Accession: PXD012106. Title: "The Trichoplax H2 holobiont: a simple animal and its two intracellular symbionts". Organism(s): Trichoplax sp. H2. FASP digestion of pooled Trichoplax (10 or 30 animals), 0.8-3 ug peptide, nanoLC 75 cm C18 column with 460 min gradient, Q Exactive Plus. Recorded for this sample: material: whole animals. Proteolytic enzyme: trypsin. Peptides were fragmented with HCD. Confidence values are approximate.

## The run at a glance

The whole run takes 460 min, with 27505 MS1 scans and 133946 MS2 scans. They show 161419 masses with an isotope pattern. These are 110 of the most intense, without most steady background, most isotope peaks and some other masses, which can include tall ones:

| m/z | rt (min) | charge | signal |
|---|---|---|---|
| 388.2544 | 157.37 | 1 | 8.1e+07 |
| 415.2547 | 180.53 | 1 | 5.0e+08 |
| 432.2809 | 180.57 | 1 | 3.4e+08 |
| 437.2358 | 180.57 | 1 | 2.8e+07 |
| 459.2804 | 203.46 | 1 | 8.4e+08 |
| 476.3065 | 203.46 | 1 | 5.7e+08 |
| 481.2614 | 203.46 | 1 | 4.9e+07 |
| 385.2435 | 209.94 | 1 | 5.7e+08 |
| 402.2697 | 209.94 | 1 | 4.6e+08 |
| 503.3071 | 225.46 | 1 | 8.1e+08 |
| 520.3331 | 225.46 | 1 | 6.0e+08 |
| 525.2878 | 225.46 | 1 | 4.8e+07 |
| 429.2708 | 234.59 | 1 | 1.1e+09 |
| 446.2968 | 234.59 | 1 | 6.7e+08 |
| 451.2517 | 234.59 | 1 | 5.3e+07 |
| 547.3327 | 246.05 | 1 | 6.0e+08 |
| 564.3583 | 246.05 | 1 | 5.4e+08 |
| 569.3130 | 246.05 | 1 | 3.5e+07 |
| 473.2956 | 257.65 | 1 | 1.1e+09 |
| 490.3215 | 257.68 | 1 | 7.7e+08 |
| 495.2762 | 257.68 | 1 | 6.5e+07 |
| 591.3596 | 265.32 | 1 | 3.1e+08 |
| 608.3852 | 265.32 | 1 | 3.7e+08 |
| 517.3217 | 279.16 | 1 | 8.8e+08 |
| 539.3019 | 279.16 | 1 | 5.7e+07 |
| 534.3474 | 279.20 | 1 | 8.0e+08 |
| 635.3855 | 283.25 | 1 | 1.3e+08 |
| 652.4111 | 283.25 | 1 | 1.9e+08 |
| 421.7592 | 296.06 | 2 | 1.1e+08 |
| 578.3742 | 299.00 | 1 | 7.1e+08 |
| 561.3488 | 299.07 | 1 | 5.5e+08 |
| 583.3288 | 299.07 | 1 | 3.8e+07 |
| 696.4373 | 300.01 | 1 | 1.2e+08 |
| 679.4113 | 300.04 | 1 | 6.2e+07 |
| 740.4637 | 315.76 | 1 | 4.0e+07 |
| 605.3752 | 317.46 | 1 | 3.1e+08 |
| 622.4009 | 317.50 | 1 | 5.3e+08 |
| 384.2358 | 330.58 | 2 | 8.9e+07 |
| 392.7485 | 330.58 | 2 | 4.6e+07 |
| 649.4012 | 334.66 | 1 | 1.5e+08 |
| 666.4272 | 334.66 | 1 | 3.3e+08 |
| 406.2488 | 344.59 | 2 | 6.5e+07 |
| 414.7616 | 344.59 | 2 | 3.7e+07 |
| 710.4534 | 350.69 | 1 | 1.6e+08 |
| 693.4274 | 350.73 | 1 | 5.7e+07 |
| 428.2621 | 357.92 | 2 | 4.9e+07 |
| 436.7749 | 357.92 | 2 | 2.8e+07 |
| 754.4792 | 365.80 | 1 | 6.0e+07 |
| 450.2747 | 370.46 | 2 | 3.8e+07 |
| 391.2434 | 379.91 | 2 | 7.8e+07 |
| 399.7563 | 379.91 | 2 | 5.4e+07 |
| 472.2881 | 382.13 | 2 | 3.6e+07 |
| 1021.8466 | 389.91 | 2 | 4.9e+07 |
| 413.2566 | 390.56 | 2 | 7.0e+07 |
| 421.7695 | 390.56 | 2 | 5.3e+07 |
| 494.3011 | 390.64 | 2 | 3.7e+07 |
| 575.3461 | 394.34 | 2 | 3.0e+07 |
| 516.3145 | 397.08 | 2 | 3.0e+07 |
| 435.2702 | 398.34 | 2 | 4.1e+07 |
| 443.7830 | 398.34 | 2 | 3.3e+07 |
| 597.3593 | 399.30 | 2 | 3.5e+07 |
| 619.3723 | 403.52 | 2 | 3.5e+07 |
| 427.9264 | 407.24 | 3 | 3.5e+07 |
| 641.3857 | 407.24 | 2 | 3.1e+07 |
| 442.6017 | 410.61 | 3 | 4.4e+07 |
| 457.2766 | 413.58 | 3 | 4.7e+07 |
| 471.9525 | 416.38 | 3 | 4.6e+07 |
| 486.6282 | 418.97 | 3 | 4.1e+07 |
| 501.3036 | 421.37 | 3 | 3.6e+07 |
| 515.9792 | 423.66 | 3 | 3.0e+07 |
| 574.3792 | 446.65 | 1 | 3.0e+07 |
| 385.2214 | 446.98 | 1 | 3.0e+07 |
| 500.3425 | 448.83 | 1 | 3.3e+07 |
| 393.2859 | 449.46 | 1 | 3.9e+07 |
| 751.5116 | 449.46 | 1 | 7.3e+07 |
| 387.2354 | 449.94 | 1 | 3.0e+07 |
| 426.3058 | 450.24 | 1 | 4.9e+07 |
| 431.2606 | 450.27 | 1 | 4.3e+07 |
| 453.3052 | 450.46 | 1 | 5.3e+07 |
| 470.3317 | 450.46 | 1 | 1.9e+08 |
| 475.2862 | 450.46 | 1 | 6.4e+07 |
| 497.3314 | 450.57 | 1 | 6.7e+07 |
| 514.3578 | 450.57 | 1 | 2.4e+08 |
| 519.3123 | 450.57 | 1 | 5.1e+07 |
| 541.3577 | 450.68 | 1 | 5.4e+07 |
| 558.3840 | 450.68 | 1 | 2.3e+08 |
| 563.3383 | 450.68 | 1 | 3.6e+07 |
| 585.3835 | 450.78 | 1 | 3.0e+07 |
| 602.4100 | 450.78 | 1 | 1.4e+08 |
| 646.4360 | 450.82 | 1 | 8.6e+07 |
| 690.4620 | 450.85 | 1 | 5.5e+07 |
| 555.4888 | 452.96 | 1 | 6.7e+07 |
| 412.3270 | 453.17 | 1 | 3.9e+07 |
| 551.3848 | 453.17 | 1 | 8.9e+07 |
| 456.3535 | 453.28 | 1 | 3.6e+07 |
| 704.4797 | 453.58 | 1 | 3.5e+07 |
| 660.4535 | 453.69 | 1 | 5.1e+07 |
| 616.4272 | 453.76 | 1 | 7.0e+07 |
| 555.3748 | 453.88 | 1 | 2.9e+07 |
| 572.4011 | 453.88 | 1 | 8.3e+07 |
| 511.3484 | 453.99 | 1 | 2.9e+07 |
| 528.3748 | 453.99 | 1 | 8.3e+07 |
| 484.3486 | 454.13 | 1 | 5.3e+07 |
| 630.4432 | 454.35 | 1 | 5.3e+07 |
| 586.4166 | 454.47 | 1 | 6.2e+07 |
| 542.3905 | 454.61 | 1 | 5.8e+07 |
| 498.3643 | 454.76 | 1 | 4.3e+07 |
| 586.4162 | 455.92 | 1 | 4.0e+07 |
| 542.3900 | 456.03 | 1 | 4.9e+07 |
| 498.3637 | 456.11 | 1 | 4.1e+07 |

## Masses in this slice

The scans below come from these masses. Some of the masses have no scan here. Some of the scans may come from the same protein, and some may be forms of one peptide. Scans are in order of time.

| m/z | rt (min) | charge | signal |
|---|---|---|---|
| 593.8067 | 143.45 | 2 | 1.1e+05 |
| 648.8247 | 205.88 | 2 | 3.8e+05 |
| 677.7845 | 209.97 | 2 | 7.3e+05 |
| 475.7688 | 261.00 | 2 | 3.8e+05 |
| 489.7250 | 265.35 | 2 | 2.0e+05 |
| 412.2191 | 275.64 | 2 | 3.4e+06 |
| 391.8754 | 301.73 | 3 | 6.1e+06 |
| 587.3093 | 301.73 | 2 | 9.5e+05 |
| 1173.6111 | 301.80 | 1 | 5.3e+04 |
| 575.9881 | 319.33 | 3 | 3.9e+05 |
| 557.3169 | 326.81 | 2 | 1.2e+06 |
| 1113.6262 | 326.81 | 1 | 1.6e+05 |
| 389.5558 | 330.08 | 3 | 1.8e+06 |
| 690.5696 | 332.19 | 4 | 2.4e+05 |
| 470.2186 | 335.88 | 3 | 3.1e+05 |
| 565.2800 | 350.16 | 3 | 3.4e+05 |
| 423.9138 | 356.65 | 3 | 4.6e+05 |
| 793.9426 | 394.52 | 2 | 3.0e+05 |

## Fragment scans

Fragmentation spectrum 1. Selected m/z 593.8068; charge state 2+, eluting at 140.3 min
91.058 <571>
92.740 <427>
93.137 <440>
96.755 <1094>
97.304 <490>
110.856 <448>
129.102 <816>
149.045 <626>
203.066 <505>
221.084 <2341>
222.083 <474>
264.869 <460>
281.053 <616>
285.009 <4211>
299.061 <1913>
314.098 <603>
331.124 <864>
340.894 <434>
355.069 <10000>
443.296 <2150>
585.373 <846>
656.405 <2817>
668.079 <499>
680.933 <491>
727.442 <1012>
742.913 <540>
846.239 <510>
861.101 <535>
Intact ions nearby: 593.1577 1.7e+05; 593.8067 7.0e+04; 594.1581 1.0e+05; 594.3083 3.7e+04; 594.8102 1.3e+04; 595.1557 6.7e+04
Suggested sequence: [Acetyl]-SSDQAAAAPAKK
Estimated probability: 90%
What each peak is: y4+ 443.296, y6+ 585.373, y7+ 656.405, y8+ 727.442, y1-H2O+ 129.102, b3-H2O+ 314.098, int(SDQ) 331.124

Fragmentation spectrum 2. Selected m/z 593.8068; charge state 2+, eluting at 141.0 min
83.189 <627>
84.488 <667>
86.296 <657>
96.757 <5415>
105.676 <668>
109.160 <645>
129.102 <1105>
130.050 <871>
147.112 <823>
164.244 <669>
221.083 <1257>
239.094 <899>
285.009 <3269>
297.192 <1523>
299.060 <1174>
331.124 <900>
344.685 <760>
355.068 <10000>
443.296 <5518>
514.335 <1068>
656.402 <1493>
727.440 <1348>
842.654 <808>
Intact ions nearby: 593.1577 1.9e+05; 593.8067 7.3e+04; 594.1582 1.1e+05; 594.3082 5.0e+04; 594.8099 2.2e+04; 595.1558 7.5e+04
The same precursor as scan 1. The peaks in common include that scan's y4+, y7+ and y8+.
Suggested sequence: [Acetyl]-SSDQAAAAPAKK
Estimated probability: 99%
What each peak is: y1+ 147.112, y4+ 443.296, y5+ 514.335, y7+ 656.402, y8+ 727.440, b1+ 130.050, y1-H2O+ 129.102, int(PAK) 297.192, int(SDQ) 331.124

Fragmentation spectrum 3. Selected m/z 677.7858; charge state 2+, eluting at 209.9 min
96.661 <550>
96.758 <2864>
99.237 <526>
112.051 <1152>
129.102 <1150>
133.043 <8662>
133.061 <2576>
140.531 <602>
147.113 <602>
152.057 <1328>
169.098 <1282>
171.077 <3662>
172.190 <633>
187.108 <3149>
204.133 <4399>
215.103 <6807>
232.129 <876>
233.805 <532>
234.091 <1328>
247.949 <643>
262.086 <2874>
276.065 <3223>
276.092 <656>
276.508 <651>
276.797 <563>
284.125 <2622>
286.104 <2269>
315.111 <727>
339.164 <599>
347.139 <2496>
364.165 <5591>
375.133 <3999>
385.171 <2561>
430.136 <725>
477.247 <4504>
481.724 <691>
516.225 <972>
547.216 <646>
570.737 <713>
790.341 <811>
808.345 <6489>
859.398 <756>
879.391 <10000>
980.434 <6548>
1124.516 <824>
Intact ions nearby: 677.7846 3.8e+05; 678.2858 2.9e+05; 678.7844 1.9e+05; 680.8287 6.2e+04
Suggested sequence: VDC[Carbamidomethyl]TAESDLC[Carbamidomethyl]GK
Estimated probability: 99%
What each peak is: y1+ 147.113, y2+ 204.133, y3+ 364.165, y4+ 477.247, y7+ 808.345, y8+ 879.391, y9+ 980.434, y10++ 570.737, b2+ 215.103, b3+ 375.133, b5+ 547.216, y1-H2O+ 129.102, y7-H2O+ 790.341, a2+ 187.108, a3+ 347.139, int(C[Carbamidomethyl]T-CO) 234.091, int(C[Carbamidomethyl]T) 262.086, int(DC[Carbamidomethyl]) 276.065, immonium C(cam) 133.043

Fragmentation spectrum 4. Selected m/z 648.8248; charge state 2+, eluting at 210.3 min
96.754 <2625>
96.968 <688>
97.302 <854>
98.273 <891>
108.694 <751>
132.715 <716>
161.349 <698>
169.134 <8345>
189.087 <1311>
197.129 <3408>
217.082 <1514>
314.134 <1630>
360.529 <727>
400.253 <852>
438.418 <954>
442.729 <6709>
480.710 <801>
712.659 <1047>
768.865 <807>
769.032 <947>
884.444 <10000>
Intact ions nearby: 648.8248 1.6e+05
Suggested sequence: SEPVPASNDGPVK
Estimated probability: 90%
What each peak is: y4+ 400.253, y9+ 884.444, y9++ 442.729, b2+ 217.082, b3+ 314.134, a2+ 189.087, int(PV-CO) 169.134, int(PV) 197.129

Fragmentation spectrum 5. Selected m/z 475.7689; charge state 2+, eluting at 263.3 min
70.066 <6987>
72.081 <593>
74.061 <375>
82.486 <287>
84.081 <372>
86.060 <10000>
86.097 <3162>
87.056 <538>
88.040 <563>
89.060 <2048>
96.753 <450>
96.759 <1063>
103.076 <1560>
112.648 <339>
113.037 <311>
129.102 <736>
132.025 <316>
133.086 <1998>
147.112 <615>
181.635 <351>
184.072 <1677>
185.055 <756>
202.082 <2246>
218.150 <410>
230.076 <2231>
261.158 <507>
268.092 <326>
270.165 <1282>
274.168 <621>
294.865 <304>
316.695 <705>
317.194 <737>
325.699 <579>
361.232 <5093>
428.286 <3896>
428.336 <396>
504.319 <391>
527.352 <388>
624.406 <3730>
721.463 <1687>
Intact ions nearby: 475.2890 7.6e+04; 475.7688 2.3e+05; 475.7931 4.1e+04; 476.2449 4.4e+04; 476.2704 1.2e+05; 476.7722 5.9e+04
Suggested sequence: NDPPVPLAK
Estimated probability: 99%
What each peak is: y1+ 147.112, y2+ 218.150, y4+ 428.286, y5+ 527.352, y6+ 624.406, y7+ 721.463, y7++ 361.232, b2+ 230.076, y1-H2O+ 129.102, a1+ 87.056, a2+ 202.082, int(PPVPL) 504.319, immonium P 70.066, immonium V 72.081, immonium K-NH3 84.081, immonium L/I 86.097, immonium D 88.040

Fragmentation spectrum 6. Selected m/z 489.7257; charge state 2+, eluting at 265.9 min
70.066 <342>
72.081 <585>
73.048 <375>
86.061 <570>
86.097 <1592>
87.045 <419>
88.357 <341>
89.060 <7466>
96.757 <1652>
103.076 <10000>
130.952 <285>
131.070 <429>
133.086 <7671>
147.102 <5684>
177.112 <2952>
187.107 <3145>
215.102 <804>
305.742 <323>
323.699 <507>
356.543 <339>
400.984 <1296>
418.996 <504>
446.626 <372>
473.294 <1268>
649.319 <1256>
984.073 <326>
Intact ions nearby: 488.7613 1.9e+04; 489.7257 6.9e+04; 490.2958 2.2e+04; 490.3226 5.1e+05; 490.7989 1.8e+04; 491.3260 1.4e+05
Suggested sequence: DVDPEEFK
Estimated probability: 40%
Close rivals: something unlisted, 60%
What each peak is: y5+ 649.319, b2+ 215.102, a2+ 187.107, immonium P 70.066, immonium V 72.081

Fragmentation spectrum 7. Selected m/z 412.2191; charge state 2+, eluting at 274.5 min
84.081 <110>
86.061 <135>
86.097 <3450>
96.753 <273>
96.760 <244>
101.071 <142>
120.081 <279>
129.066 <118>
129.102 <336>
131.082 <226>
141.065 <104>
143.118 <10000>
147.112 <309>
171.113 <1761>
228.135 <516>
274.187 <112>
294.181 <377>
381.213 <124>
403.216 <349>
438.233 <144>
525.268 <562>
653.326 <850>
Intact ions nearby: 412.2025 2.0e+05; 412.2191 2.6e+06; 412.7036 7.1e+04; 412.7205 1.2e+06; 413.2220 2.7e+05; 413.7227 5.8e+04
Suggested sequence: GLGASGSFK
Estimated probability: 99%
What each peak is: y1+ 147.112, y2+ 294.181, y3+ 381.213, y4+ 438.233, y5+ 525.268, y7+ 653.326, b2+ 171.113, b3+ 228.135, y1-H2O+ 129.102, a2+ 143.118, parent-H2O++ 403.216, int(GA-CO) 101.071, int(GA) 129.066, immonium K-NH3 84.081, immonium L/I 86.097, immonium F 120.081

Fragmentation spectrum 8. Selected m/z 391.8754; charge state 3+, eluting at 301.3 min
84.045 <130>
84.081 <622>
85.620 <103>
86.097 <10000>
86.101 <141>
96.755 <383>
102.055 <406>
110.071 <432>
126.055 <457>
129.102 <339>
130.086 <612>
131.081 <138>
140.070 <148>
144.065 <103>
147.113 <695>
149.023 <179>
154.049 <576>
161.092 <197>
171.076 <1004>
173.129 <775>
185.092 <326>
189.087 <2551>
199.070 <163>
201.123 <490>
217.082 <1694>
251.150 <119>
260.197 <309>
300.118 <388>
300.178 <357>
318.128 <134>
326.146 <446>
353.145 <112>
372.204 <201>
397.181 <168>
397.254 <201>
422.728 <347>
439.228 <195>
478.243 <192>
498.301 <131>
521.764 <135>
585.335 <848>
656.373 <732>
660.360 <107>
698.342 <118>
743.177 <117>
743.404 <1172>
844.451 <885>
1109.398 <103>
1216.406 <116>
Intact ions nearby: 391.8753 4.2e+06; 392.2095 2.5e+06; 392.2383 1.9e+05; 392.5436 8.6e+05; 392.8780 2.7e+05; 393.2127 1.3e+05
Suggested sequence: ISETSASTHIK
Estimated probability: 99%
What each peak is: y1+ 147.113, y2+ 260.197, y3+ 397.254, y4+ 498.301, y5+ 585.335, y6+ 656.373, y7+ 743.404, y7++ 372.204, y8+ 844.451, y8++ 422.728, b2+ 201.123, y1-H2O+ 129.102, y1-NH3+ 130.086, y9-H2O++ 478.243, y10-H2O++ 521.764, a2+ 173.129, int(TS-CO) 161.092, int(TS-H2O) 171.076, int(TS) 189.087, int(SE-H2O) 199.070, int(SE) 217.082, int(HI) 251.150, int(SET-H2O) 300.118, int(SET) 318.128, int(STH) 326.146, int(ASTH) 397.181, int(STHI) 439.228, immonium E-H2O 84.045, immonium K-NH3 84.081, immonium L/I 86.097, immonium E 102.055, immonium H 110.071

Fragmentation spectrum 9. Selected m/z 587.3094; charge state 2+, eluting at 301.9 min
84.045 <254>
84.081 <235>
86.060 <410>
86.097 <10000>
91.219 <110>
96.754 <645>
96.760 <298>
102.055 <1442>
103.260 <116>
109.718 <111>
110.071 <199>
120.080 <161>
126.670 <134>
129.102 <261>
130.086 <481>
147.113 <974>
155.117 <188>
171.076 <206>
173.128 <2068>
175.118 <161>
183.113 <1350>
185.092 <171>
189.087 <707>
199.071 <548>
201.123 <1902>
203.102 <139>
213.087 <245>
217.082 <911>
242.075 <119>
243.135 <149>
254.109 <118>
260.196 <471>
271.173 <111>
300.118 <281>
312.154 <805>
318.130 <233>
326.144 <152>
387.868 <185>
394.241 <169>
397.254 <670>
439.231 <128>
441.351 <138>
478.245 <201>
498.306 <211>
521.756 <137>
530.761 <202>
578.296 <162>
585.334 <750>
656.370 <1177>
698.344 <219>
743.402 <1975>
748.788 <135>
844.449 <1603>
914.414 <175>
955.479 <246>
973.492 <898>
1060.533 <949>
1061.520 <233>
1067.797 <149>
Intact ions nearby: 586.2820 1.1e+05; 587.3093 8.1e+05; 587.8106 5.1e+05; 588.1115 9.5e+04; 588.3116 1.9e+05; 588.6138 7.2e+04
The same neutral mass as scan 8, at another charge. The peaks in common include that scan's y1+, y2+, y3+, y4+, y5+, y6+, y7+ and y8+.
Suggested sequence: ISETSASTHIK
Estimated probability: 99%
What each peak is: y1+ 147.113, y2+ 260.196, y3+ 397.254, y4+ 498.306, y5+ 585.334, y6+ 656.370, y7+ 743.402, y8+ 844.449, y9+ 973.492, y10+ 1060.533, y10++ 530.761, b2+ 201.123, b9+ 914.414, y1-H2O+ 129.102, y1-NH3+ 130.086, y9-H2O+ 955.479, y9-H2O++ 478.245, y10-H2O++ 521.756, b2-H2O+ 183.113, b3-H2O+ 312.154, a2+ 173.128, parent-H2O++ 578.296, int(TS-H2O) 171.076, int(TS) 189.087, int(SE-H2O) 199.071, int(SE) 217.082, int(SET-H2O) 300.118, int(SET) 318.130, int(STH) 326.144, int(STHI) 439.231, immonium E-H2O 84.045, immonium K-NH3 84.081, immonium L/I 86.097, immonium E 102.055, immonium H 110.071

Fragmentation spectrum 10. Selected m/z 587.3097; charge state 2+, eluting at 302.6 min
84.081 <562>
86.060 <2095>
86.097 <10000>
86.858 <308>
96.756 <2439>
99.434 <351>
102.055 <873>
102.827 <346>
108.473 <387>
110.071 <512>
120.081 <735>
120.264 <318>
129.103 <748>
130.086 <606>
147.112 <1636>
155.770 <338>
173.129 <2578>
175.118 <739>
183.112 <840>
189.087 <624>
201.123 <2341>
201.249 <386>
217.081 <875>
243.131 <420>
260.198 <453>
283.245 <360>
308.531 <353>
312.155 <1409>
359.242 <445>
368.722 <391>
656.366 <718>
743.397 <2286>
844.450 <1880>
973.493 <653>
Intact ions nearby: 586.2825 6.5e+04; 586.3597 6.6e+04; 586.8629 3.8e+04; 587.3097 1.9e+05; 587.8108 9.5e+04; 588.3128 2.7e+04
The same neutral mass as scan 8, in a different charge state. The peaks in common include that scan's b2+, y1+, y2+, y6+, y7+ and y8+.
Suggested sequence: ISETSASTHIK
Estimated probability: 99%
What each peak is: y1+ 147.112, y2+ 260.198, y6+ 656.366, y7+ 743.397, y8+ 844.450, y9+ 973.493, b2+ 201.123, y1-H2O+ 129.103, y1-NH3+ 130.086, b2-H2O+ 183.112, b3-H2O+ 312.155, a2+ 173.129, int(TS) 189.087, int(SE) 217.081, immonium K-NH3 84.081, immonium L/I 86.097, immonium E 102.055, immonium H 110.071

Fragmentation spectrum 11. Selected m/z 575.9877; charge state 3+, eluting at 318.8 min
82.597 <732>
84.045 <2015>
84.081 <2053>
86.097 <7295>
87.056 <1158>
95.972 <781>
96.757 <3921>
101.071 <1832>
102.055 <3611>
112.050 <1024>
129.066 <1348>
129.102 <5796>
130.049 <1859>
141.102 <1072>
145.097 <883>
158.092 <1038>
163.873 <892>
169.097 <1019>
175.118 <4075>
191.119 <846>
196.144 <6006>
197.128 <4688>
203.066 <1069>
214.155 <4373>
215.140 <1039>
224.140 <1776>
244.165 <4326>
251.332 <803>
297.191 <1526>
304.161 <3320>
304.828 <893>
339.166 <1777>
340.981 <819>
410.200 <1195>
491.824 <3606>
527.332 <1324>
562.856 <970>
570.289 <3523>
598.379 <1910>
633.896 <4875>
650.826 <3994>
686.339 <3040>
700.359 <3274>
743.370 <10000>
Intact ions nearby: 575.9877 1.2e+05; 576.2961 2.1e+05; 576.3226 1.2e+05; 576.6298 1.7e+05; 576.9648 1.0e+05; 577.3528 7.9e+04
Suggested sequence: [Acetyl]-SSDQAAAAPAKKVSKPK
Estimated probability: 90%
What each peak is: y2+ 244.165, y9++ 491.824, y11++ 562.856, y12++ 598.379, y13++ 633.896, b1+ 130.049, y1-H2O+ 129.102, a1+ 102.055, immonium Q-NH3 84.045, immonium K-NH3 84.081, immonium Q 101.071

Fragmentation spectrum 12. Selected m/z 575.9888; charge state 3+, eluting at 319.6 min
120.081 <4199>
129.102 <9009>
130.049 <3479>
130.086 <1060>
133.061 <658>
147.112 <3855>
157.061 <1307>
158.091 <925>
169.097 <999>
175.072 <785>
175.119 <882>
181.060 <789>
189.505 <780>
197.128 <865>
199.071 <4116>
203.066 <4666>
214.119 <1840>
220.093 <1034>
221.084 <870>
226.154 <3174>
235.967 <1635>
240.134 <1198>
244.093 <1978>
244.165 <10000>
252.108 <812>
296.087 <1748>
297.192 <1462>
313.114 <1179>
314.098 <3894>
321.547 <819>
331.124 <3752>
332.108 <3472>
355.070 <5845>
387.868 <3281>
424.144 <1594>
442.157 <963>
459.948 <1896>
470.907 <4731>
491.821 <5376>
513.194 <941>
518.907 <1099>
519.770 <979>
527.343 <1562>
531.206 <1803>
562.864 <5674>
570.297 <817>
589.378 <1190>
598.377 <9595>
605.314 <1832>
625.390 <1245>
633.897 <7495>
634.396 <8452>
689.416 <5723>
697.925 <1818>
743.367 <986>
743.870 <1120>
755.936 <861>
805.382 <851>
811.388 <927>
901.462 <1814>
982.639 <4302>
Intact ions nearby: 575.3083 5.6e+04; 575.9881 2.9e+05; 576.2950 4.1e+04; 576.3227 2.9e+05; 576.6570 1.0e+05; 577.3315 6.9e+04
The same precursor as scan 11. The peaks in common include that scan's b1+, y2+, y9++, y11++, y12++ and y13++.
Suggested sequence: [Acetyl]-SSDQAAAAPAKKVSKPK
Estimated probability: 99%
What each peak is: y1+ 147.112, y2+ 244.165, y9+ 982.639, y9++ 491.821, y10++ 527.343, y11++ 562.864, y12++ 598.377, y13++ 633.897, y14++ 697.925, b1+ 130.049, b3+ 332.108, b5+ 531.206, y1-H2O+ 129.102, y1-NH3+ 130.086, y2-H2O+ 226.154, y12-H2O++ 589.378, y14-NH3++ 689.416, b2-H2O+ 199.071, b3-H2O+ 314.098, b4-H2O+ 442.157, b5-H2O+ 513.194, int(AP) 169.097, int(SD-CO) 175.072, int(SD) 203.066, int(AAA) 214.119, int(AAP) 240.134, int(DQ) 244.093, int(PAK) 297.192, int(SDQ-H2O) 313.114, int(SDQ) 331.124, y13++ iso1 634.396

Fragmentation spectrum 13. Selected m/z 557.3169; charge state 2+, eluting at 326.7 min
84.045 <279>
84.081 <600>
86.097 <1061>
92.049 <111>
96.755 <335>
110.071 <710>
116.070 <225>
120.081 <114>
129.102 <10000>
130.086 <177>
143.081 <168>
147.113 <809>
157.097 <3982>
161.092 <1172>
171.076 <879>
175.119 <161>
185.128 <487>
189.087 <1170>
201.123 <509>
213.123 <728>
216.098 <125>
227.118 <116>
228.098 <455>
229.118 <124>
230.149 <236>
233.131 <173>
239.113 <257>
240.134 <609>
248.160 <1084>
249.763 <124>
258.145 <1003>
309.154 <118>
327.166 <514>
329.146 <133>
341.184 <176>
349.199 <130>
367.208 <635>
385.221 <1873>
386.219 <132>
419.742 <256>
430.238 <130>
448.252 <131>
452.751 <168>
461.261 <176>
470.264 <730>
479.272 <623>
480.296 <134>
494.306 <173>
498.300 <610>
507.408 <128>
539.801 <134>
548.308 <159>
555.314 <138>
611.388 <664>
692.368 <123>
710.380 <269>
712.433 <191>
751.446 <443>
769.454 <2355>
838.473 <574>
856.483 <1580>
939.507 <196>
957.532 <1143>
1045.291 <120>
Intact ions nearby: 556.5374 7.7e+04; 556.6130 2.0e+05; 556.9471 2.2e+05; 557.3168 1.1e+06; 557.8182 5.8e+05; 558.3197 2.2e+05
Suggested sequence: GVTSGTLIHTK
Estimated probability: 99%
What each peak is: y1+ 147.113, y2+ 248.160, y3+ 385.221, y4+ 498.300, y5+ 611.388, y6+ 712.433, y7+ 769.454, y8+ 856.483, y9+ 957.532, y9++ 479.272, b2+ 157.097, b3+ 258.145, y1-NH3+ 130.086, y3-H2O+ 367.208, y4-H2O+ 480.296, y7-H2O+ 751.446, y8-H2O+ 838.473, y8-H2O++ 419.742, y9-H2O++ 470.264, b3-H2O+ 240.134, b4-H2O+ 327.166, a2+ 129.102, a3+ 230.149, parent-H2O++ 548.308, int(TS-CO) 161.092, int(TS-H2O) 171.076, int(TS) 189.087, int(VT) 201.123, int(HT) 239.113, immonium K-NH3 84.081, immonium L/I 86.097, immonium H 110.071

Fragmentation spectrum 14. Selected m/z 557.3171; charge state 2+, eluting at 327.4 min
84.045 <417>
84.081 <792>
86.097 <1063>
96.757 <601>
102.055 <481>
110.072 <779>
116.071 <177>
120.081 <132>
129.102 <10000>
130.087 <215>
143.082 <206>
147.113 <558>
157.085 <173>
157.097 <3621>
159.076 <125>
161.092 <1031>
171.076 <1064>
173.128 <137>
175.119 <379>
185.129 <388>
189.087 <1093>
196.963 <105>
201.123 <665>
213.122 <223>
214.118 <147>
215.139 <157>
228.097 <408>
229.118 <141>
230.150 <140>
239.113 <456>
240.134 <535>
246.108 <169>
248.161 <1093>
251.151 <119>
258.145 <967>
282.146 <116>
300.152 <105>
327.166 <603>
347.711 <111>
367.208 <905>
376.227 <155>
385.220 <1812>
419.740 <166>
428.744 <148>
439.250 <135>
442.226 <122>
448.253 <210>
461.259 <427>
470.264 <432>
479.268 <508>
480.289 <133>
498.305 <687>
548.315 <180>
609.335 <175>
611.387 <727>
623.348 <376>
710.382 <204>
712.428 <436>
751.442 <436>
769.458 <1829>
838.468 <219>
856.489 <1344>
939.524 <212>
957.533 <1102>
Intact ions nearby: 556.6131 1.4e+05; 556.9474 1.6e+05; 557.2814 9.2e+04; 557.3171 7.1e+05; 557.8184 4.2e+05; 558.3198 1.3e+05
Same precursor as scan 13. Shared peaks include that scan's y3+, y4+, y5+, y6+, y7+, y8+, y9+ and y9++.
Suggested sequence: GVTSGTLIHTK
Estimated probability: 99%
What each peak is: y1+ 147.113, y2+ 248.161, y3+ 385.220, y4+ 498.305, y5+ 611.387, y6+ 712.428, y7+ 769.458, y8+ 856.489, y8++ 428.744, y9+ 957.533, y9++ 479.268, b2+ 157.097, b3+ 258.145, y1-NH3+ 130.087, y3-H2O+ 367.208, y4-H2O+ 480.289, y6-H2O++ 347.711, y7-H2O+ 751.442, y7-H2O++ 376.227, y8-H2O+ 838.468, y8-H2O++ 419.740, y9-H2O+ 939.524, y9-H2O++ 470.264, b3-H2O+ 240.134, b4-H2O+ 327.166, a2+ 129.102, a3+ 230.150, parent-H2O++ 548.315, int(GT) 159.076, int(TS-CO) 161.092, int(TS-H2O) 171.076, int(VT-CO) 173.128, int(TS) 189.087, int(VT) 201.123, int(TL) 215.139, int(TSG-H2O) 228.097, int(HT) 239.113, int(TSG) 246.108, int(IH) 251.151, immonium K-NH3 84.081, immonium L/I 86.097, immonium H 110.072

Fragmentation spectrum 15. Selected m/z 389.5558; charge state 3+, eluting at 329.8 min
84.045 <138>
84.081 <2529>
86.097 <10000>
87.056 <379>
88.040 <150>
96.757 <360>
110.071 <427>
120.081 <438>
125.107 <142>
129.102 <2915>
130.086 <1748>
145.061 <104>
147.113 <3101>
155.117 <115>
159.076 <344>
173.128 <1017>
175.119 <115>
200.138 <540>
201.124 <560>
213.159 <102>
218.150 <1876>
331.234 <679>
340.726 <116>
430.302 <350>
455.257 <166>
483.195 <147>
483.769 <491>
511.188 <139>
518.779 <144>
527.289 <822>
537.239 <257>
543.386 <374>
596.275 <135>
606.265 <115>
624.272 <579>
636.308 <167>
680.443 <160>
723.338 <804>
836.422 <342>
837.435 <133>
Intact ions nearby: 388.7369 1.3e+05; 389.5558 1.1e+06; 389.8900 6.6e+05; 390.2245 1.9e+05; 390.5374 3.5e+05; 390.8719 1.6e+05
Suggested sequence: LSGNDHIVIAK
Estimated probability: 99%
What each peak is: y1+ 147.113, y2+ 218.150, y3+ 331.234, y4+ 430.302, y5+ 543.386, y6+ 680.443, y6++ 340.726, y8++ 455.257, y9++ 483.769, y10++ 527.289, b2+ 201.124, b6+ 624.272, b8+ 836.422, y1-H2O+ 129.102, y1-NH3+ 130.086, y2-H2O+ 200.138, y10-NH3++ 518.779, b6-H2O+ 606.265, a2+ 173.128, a6+ 596.275, int(SG) 145.061, int(IV) 213.159, immonium K-NH3 84.081, immonium L/I 86.097, immonium N 87.056, immonium D 88.040, immonium H 110.071

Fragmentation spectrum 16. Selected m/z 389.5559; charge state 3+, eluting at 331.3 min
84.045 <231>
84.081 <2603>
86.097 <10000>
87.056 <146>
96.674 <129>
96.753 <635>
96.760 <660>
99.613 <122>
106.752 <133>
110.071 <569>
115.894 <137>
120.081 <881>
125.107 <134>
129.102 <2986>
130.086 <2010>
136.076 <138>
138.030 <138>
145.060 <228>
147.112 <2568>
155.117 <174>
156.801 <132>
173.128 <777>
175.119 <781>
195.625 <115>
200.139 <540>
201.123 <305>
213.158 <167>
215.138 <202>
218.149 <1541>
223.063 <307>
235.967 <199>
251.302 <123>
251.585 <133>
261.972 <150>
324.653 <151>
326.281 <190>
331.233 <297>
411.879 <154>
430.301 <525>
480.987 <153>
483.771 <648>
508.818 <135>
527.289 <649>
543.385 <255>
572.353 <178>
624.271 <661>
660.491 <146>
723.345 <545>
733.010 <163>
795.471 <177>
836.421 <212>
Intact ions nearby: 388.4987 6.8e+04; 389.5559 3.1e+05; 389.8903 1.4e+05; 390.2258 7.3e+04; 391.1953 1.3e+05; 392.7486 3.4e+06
Same precursor as scan 15, but 2 min later. Shared peaks include that scan's b8+, y1+, y2+, y3+, y4+, y5+, y9++ and y10++.
Suggested sequence: LSGNDHIVIAK
Estimated probability: 99%
What each peak is: y1+ 147.112, y2+ 218.149, y3+ 331.233, y4+ 430.301, y5+ 543.385, y7+ 795.471, y9++ 483.771, y10++ 527.289, b2+ 201.123, b6+ 624.271, b8+ 836.421, y1-H2O+ 129.102, y1-NH3+ 130.086, y2-H2O+ 200.139, a2+ 173.128, int(SG) 145.060, int(IV) 213.158, immonium K-NH3 84.081, immonium L/I 86.097, immonium N 87.056, immonium H 110.071

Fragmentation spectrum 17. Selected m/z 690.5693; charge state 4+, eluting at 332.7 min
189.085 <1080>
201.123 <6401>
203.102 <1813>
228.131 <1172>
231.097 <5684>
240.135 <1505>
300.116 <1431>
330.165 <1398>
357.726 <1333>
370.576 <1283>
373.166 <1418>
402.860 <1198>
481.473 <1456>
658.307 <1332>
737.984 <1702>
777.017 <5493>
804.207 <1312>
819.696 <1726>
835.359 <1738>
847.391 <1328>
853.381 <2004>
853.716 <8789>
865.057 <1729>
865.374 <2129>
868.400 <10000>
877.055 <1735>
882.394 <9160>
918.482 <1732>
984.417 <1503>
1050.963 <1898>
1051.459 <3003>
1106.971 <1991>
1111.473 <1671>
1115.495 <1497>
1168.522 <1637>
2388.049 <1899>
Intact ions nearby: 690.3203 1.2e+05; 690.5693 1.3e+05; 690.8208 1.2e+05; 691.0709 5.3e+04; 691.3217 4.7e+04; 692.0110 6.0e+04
Suggested sequence: ISTEVQESSKDDAEKNEPSSSSFEK with an M+1 precursor
Estimated probability: 90%
What each peak is: y8+ 868.400, y10+ 1111.473, y15++ 835.359, y19++ 1050.963, y22+++ 819.696, y23+++ 853.381, y24+++ 882.394, b2+ 201.123, b22++ 1168.522, int(TEV) 330.165, y23+++ iso1 853.716, y19++ iso1 1051.459

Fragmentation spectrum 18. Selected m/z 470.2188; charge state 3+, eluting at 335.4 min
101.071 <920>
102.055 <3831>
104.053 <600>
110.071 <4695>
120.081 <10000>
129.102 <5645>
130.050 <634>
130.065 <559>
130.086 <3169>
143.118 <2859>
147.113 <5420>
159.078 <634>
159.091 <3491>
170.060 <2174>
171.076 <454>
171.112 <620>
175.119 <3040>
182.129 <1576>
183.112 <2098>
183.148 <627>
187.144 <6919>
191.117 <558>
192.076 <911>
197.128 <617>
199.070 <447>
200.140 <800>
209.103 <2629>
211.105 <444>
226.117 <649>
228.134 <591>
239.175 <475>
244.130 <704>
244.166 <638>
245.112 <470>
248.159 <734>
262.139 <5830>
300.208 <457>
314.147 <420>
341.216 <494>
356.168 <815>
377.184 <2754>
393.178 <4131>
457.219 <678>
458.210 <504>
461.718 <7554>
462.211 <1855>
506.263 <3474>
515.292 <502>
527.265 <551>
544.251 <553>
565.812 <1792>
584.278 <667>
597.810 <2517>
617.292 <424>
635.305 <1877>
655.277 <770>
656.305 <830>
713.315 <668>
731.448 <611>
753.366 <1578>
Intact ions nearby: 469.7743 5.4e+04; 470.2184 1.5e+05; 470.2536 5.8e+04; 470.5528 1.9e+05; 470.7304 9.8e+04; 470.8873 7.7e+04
Suggested sequence: FAHTSETELMDK
Estimated probability: 99%
What each peak is: y1+ 147.113, y2+ 262.139, y3+ 393.178, y4+ 506.263, y5+ 635.305, b3+ 356.168, b4+ 457.219, b5+ 544.251, y1-H2O+ 129.102, y1-NH3+ 130.086, y2-H2O+ 244.130, y2-NH3+ 245.112, y5-H2O+ 617.292, b6-H2O+ 655.277, a2+ 191.117, immonium E 102.055, immonium M 104.053, immonium H 110.071, immonium F 120.081

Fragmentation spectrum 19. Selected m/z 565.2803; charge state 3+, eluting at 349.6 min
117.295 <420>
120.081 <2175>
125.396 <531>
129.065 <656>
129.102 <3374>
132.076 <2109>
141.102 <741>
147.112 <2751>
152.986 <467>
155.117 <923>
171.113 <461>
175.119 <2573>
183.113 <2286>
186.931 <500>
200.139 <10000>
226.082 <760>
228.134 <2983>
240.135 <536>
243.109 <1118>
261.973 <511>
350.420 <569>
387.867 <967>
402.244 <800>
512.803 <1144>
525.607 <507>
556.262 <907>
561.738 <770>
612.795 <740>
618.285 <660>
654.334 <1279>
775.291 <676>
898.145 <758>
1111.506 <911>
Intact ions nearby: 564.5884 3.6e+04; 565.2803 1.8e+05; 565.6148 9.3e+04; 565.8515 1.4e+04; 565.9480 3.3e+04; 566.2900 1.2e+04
Suggested sequence: NLNQLNDDLHDVQR
Estimated probability: 90%
What each peak is: y1+ 175.119, y3+ 402.244, y5+ 654.334, y9+ 1111.506, y9++ 556.262, y10++ 612.795, b2+ 228.134, a2+ 200.139, int(NQ) 243.109

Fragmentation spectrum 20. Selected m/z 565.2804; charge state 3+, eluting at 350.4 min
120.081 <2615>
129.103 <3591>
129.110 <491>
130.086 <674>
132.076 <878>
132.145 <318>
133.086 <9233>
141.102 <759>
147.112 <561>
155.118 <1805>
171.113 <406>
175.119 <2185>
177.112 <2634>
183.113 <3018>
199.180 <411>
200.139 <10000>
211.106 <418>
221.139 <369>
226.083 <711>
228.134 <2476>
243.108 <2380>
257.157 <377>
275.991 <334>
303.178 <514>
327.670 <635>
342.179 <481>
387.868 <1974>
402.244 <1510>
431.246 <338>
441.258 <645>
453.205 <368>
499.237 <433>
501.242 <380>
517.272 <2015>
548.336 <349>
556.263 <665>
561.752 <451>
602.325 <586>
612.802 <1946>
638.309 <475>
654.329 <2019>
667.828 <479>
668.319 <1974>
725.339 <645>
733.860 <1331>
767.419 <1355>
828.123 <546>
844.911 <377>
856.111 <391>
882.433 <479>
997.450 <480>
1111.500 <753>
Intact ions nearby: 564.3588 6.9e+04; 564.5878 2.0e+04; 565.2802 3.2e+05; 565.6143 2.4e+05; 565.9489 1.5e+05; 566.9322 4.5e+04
The same precursor as scan 19. Shared peaks include that scan's b2+, y1+, y3+, y5+, y9+, y9++ and y10++.
Suggested sequence: NLNQLNDDLHDVQR
Estimated probability: 99%
What each peak is: y1+ 175.119, y2+ 303.178, y3+ 402.244, y4+ 517.272, y5+ 654.329, y5++ 327.670, y6+ 767.419, y7+ 882.433, y8+ 997.450, y8++ 499.237, y9+ 1111.500, y9++ 556.263, y10++ 612.802, y12++ 733.860, b2+ 228.134, b3+ 342.179, y11-H2O++ 667.828, y11-NH3++ 668.319, y12-NH3++ 725.339, b2-NH3+ 211.106, b4-NH3+ 453.205, a2+ 200.139, int(NQ) 243.108

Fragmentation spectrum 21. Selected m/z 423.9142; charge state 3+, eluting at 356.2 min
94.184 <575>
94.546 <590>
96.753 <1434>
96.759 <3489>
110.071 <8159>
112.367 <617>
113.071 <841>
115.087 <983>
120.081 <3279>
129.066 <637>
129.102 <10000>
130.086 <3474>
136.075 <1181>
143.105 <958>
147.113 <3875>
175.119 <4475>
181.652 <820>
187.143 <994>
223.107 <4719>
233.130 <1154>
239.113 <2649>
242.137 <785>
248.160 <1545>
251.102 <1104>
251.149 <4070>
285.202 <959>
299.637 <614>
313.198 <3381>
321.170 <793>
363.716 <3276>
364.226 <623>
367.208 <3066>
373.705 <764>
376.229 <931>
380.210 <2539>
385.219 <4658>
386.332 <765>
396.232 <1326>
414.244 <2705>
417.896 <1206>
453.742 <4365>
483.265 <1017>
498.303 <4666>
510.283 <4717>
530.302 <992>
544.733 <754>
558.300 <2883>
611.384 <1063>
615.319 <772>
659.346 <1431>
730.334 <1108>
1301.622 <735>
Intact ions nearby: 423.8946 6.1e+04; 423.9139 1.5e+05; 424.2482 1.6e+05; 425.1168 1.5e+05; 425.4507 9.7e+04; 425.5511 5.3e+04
Against scan 14, this peptide measures about 156.10 Da heavier. The peaks in common include scan 14's y1+, y2+, y3+, y4+ and y5+. Shifted by that mass: scan 14's b2+ to 313.198 (b3+ here), b3+ to 414.244 (b4+ here).
Suggested sequence: RGVTSGTLIHTK
Estimated probability: 99%
What each peak is: y1+ 147.113, y2+ 248.160, y3+ 385.219, y4+ 498.303, y5+ 611.384, b3+ 313.198, b4+ 414.244, b6+ 558.300, b7+ 659.346, y1-H2O+ 129.102, y1-NH3+ 130.086, y3-H2O+ 367.208, y7-H2O++ 376.229, b4-H2O+ 396.232, b5-H2O+ 483.265, b5-H2O++ 242.137, b7-H2O++ 321.170, a3+ 285.202, a6+ 530.302, int(HT) 239.113, int(IH) 251.149, immonium H 110.071

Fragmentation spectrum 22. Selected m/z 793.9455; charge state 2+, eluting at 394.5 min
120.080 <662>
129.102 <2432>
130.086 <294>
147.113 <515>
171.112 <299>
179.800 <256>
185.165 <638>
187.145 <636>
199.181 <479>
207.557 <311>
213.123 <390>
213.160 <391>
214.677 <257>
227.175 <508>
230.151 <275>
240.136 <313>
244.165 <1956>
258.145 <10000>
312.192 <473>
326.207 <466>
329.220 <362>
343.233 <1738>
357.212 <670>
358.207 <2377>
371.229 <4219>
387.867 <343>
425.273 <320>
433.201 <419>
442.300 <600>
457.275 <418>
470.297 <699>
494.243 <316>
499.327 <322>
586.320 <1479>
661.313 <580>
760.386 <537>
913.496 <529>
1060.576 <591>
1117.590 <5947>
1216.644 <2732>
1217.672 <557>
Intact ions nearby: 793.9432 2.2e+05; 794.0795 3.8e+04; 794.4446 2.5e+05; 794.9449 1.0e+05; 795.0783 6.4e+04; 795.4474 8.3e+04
Suggested sequence: SGLLVGFDLVEVNPK
Estimated probability: 99%
What each peak is: y1+ 147.113, y2+ 244.165, y3+ 358.207, y4+ 457.275, y5+ 586.320, y8+ 913.496, y9+ 1060.576, y10+ 1117.590, y11+ 1216.644, b3+ 258.145, b4+ 371.229, b5+ 470.297, y1-H2O+ 129.102, y1-NH3+ 130.086, b3-H2O+ 240.136, a3+ 230.151, a4+ 343.233, a5+ 442.300, int(GL) 171.112, int(LV-CO) 185.165, int(LL-CO) 199.181, int(LV) 213.160, int(LL) 227.175, immonium F 120.080

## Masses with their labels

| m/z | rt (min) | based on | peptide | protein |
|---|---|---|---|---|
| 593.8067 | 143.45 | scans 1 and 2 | [Acetyl]-SSDQAAAAPAKK | H15 domain-containing protein (B3RQA0) |
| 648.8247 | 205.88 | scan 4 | SEPVPASNDGPVK | Protein disulfide-isomerase (B3RSE4) |
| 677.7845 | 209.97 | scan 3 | VDC[Carbamidomethyl]TAESDLC[Carbamidomethyl]GK | Protein disulfide-isomerase (B3RSE4) |
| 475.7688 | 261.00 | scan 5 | NDPPVPLAK | Protein disulfide-isomerase (B3RSE4) |
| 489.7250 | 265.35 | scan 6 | DVDPEEFK (only a guess) | Arginase (B3RJY7), if the peptide is right |
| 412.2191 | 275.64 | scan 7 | GLGASGSFK | H15 domain-containing protein (B3RQA0) |
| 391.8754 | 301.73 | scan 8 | ISETSASTHIK | H15 domain-containing protein (B3RQA0) |
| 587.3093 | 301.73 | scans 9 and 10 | ISETSASTHIK | H15 domain-containing protein (B3RQA0) |
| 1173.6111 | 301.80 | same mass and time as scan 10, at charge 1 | ISETSASTHIK | H15 domain-containing protein (B3RQA0) |
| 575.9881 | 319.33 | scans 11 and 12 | [Acetyl]-SSDQAAAAPAKKVSKPK | H15 domain-containing protein (B3RQA0) |
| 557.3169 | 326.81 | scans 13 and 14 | GVTSGTLIHTK | H15 domain-containing protein (B3RQA0) |
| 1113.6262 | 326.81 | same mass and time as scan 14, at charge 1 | GVTSGTLIHTK | H15 domain-containing protein (B3RQA0) |
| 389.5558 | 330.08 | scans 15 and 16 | LSGNDHIVIAK | Protein disulfide-isomerase (B3RSE4) |
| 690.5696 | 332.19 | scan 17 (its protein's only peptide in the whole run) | ISTEVQESSKDDAEKNEPSSSSFEK with an M+1 precursor | RanBD1 domain-containing protein (B3S3T5) (rests on one peptide) |
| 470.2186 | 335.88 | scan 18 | FAHTSETELMDK | Protein disulfide-isomerase (B3RSE4) |
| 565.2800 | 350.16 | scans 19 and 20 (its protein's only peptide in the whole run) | NLNQLNDDLHDVQR | Vesicle-trafficking protein SEC22b (B3RPB1) (rests on one peptide) |
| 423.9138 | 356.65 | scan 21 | RGVTSGTLIHTK | H15 domain-containing protein (B3RQA0) |
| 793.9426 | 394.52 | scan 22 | SGLLVGFDLVEVNPK | Arginase (B3RJY7) |

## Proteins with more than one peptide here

- Scans 1, 2, 7, 8, 9, 10, 11, 12, 13, 14 and 21: 6 peptides of H15 domain-containing protein (TRIADDRAFT_53828, B3RQA0, Trichoplax adhaerens). These scans cover residues 2-18, 58-68 and 73-93 of its 190 residues.
- Scans 3, 4, 5, 15, 16 and 18: 5 peptides of Protein disulfide-isomerase (TRIADDRAFT_63251, B3RSE4, Trichoplax adhaerens). These scans cover residues 68-88, 157-168, 333-345 and 389-399 of its 465 residues.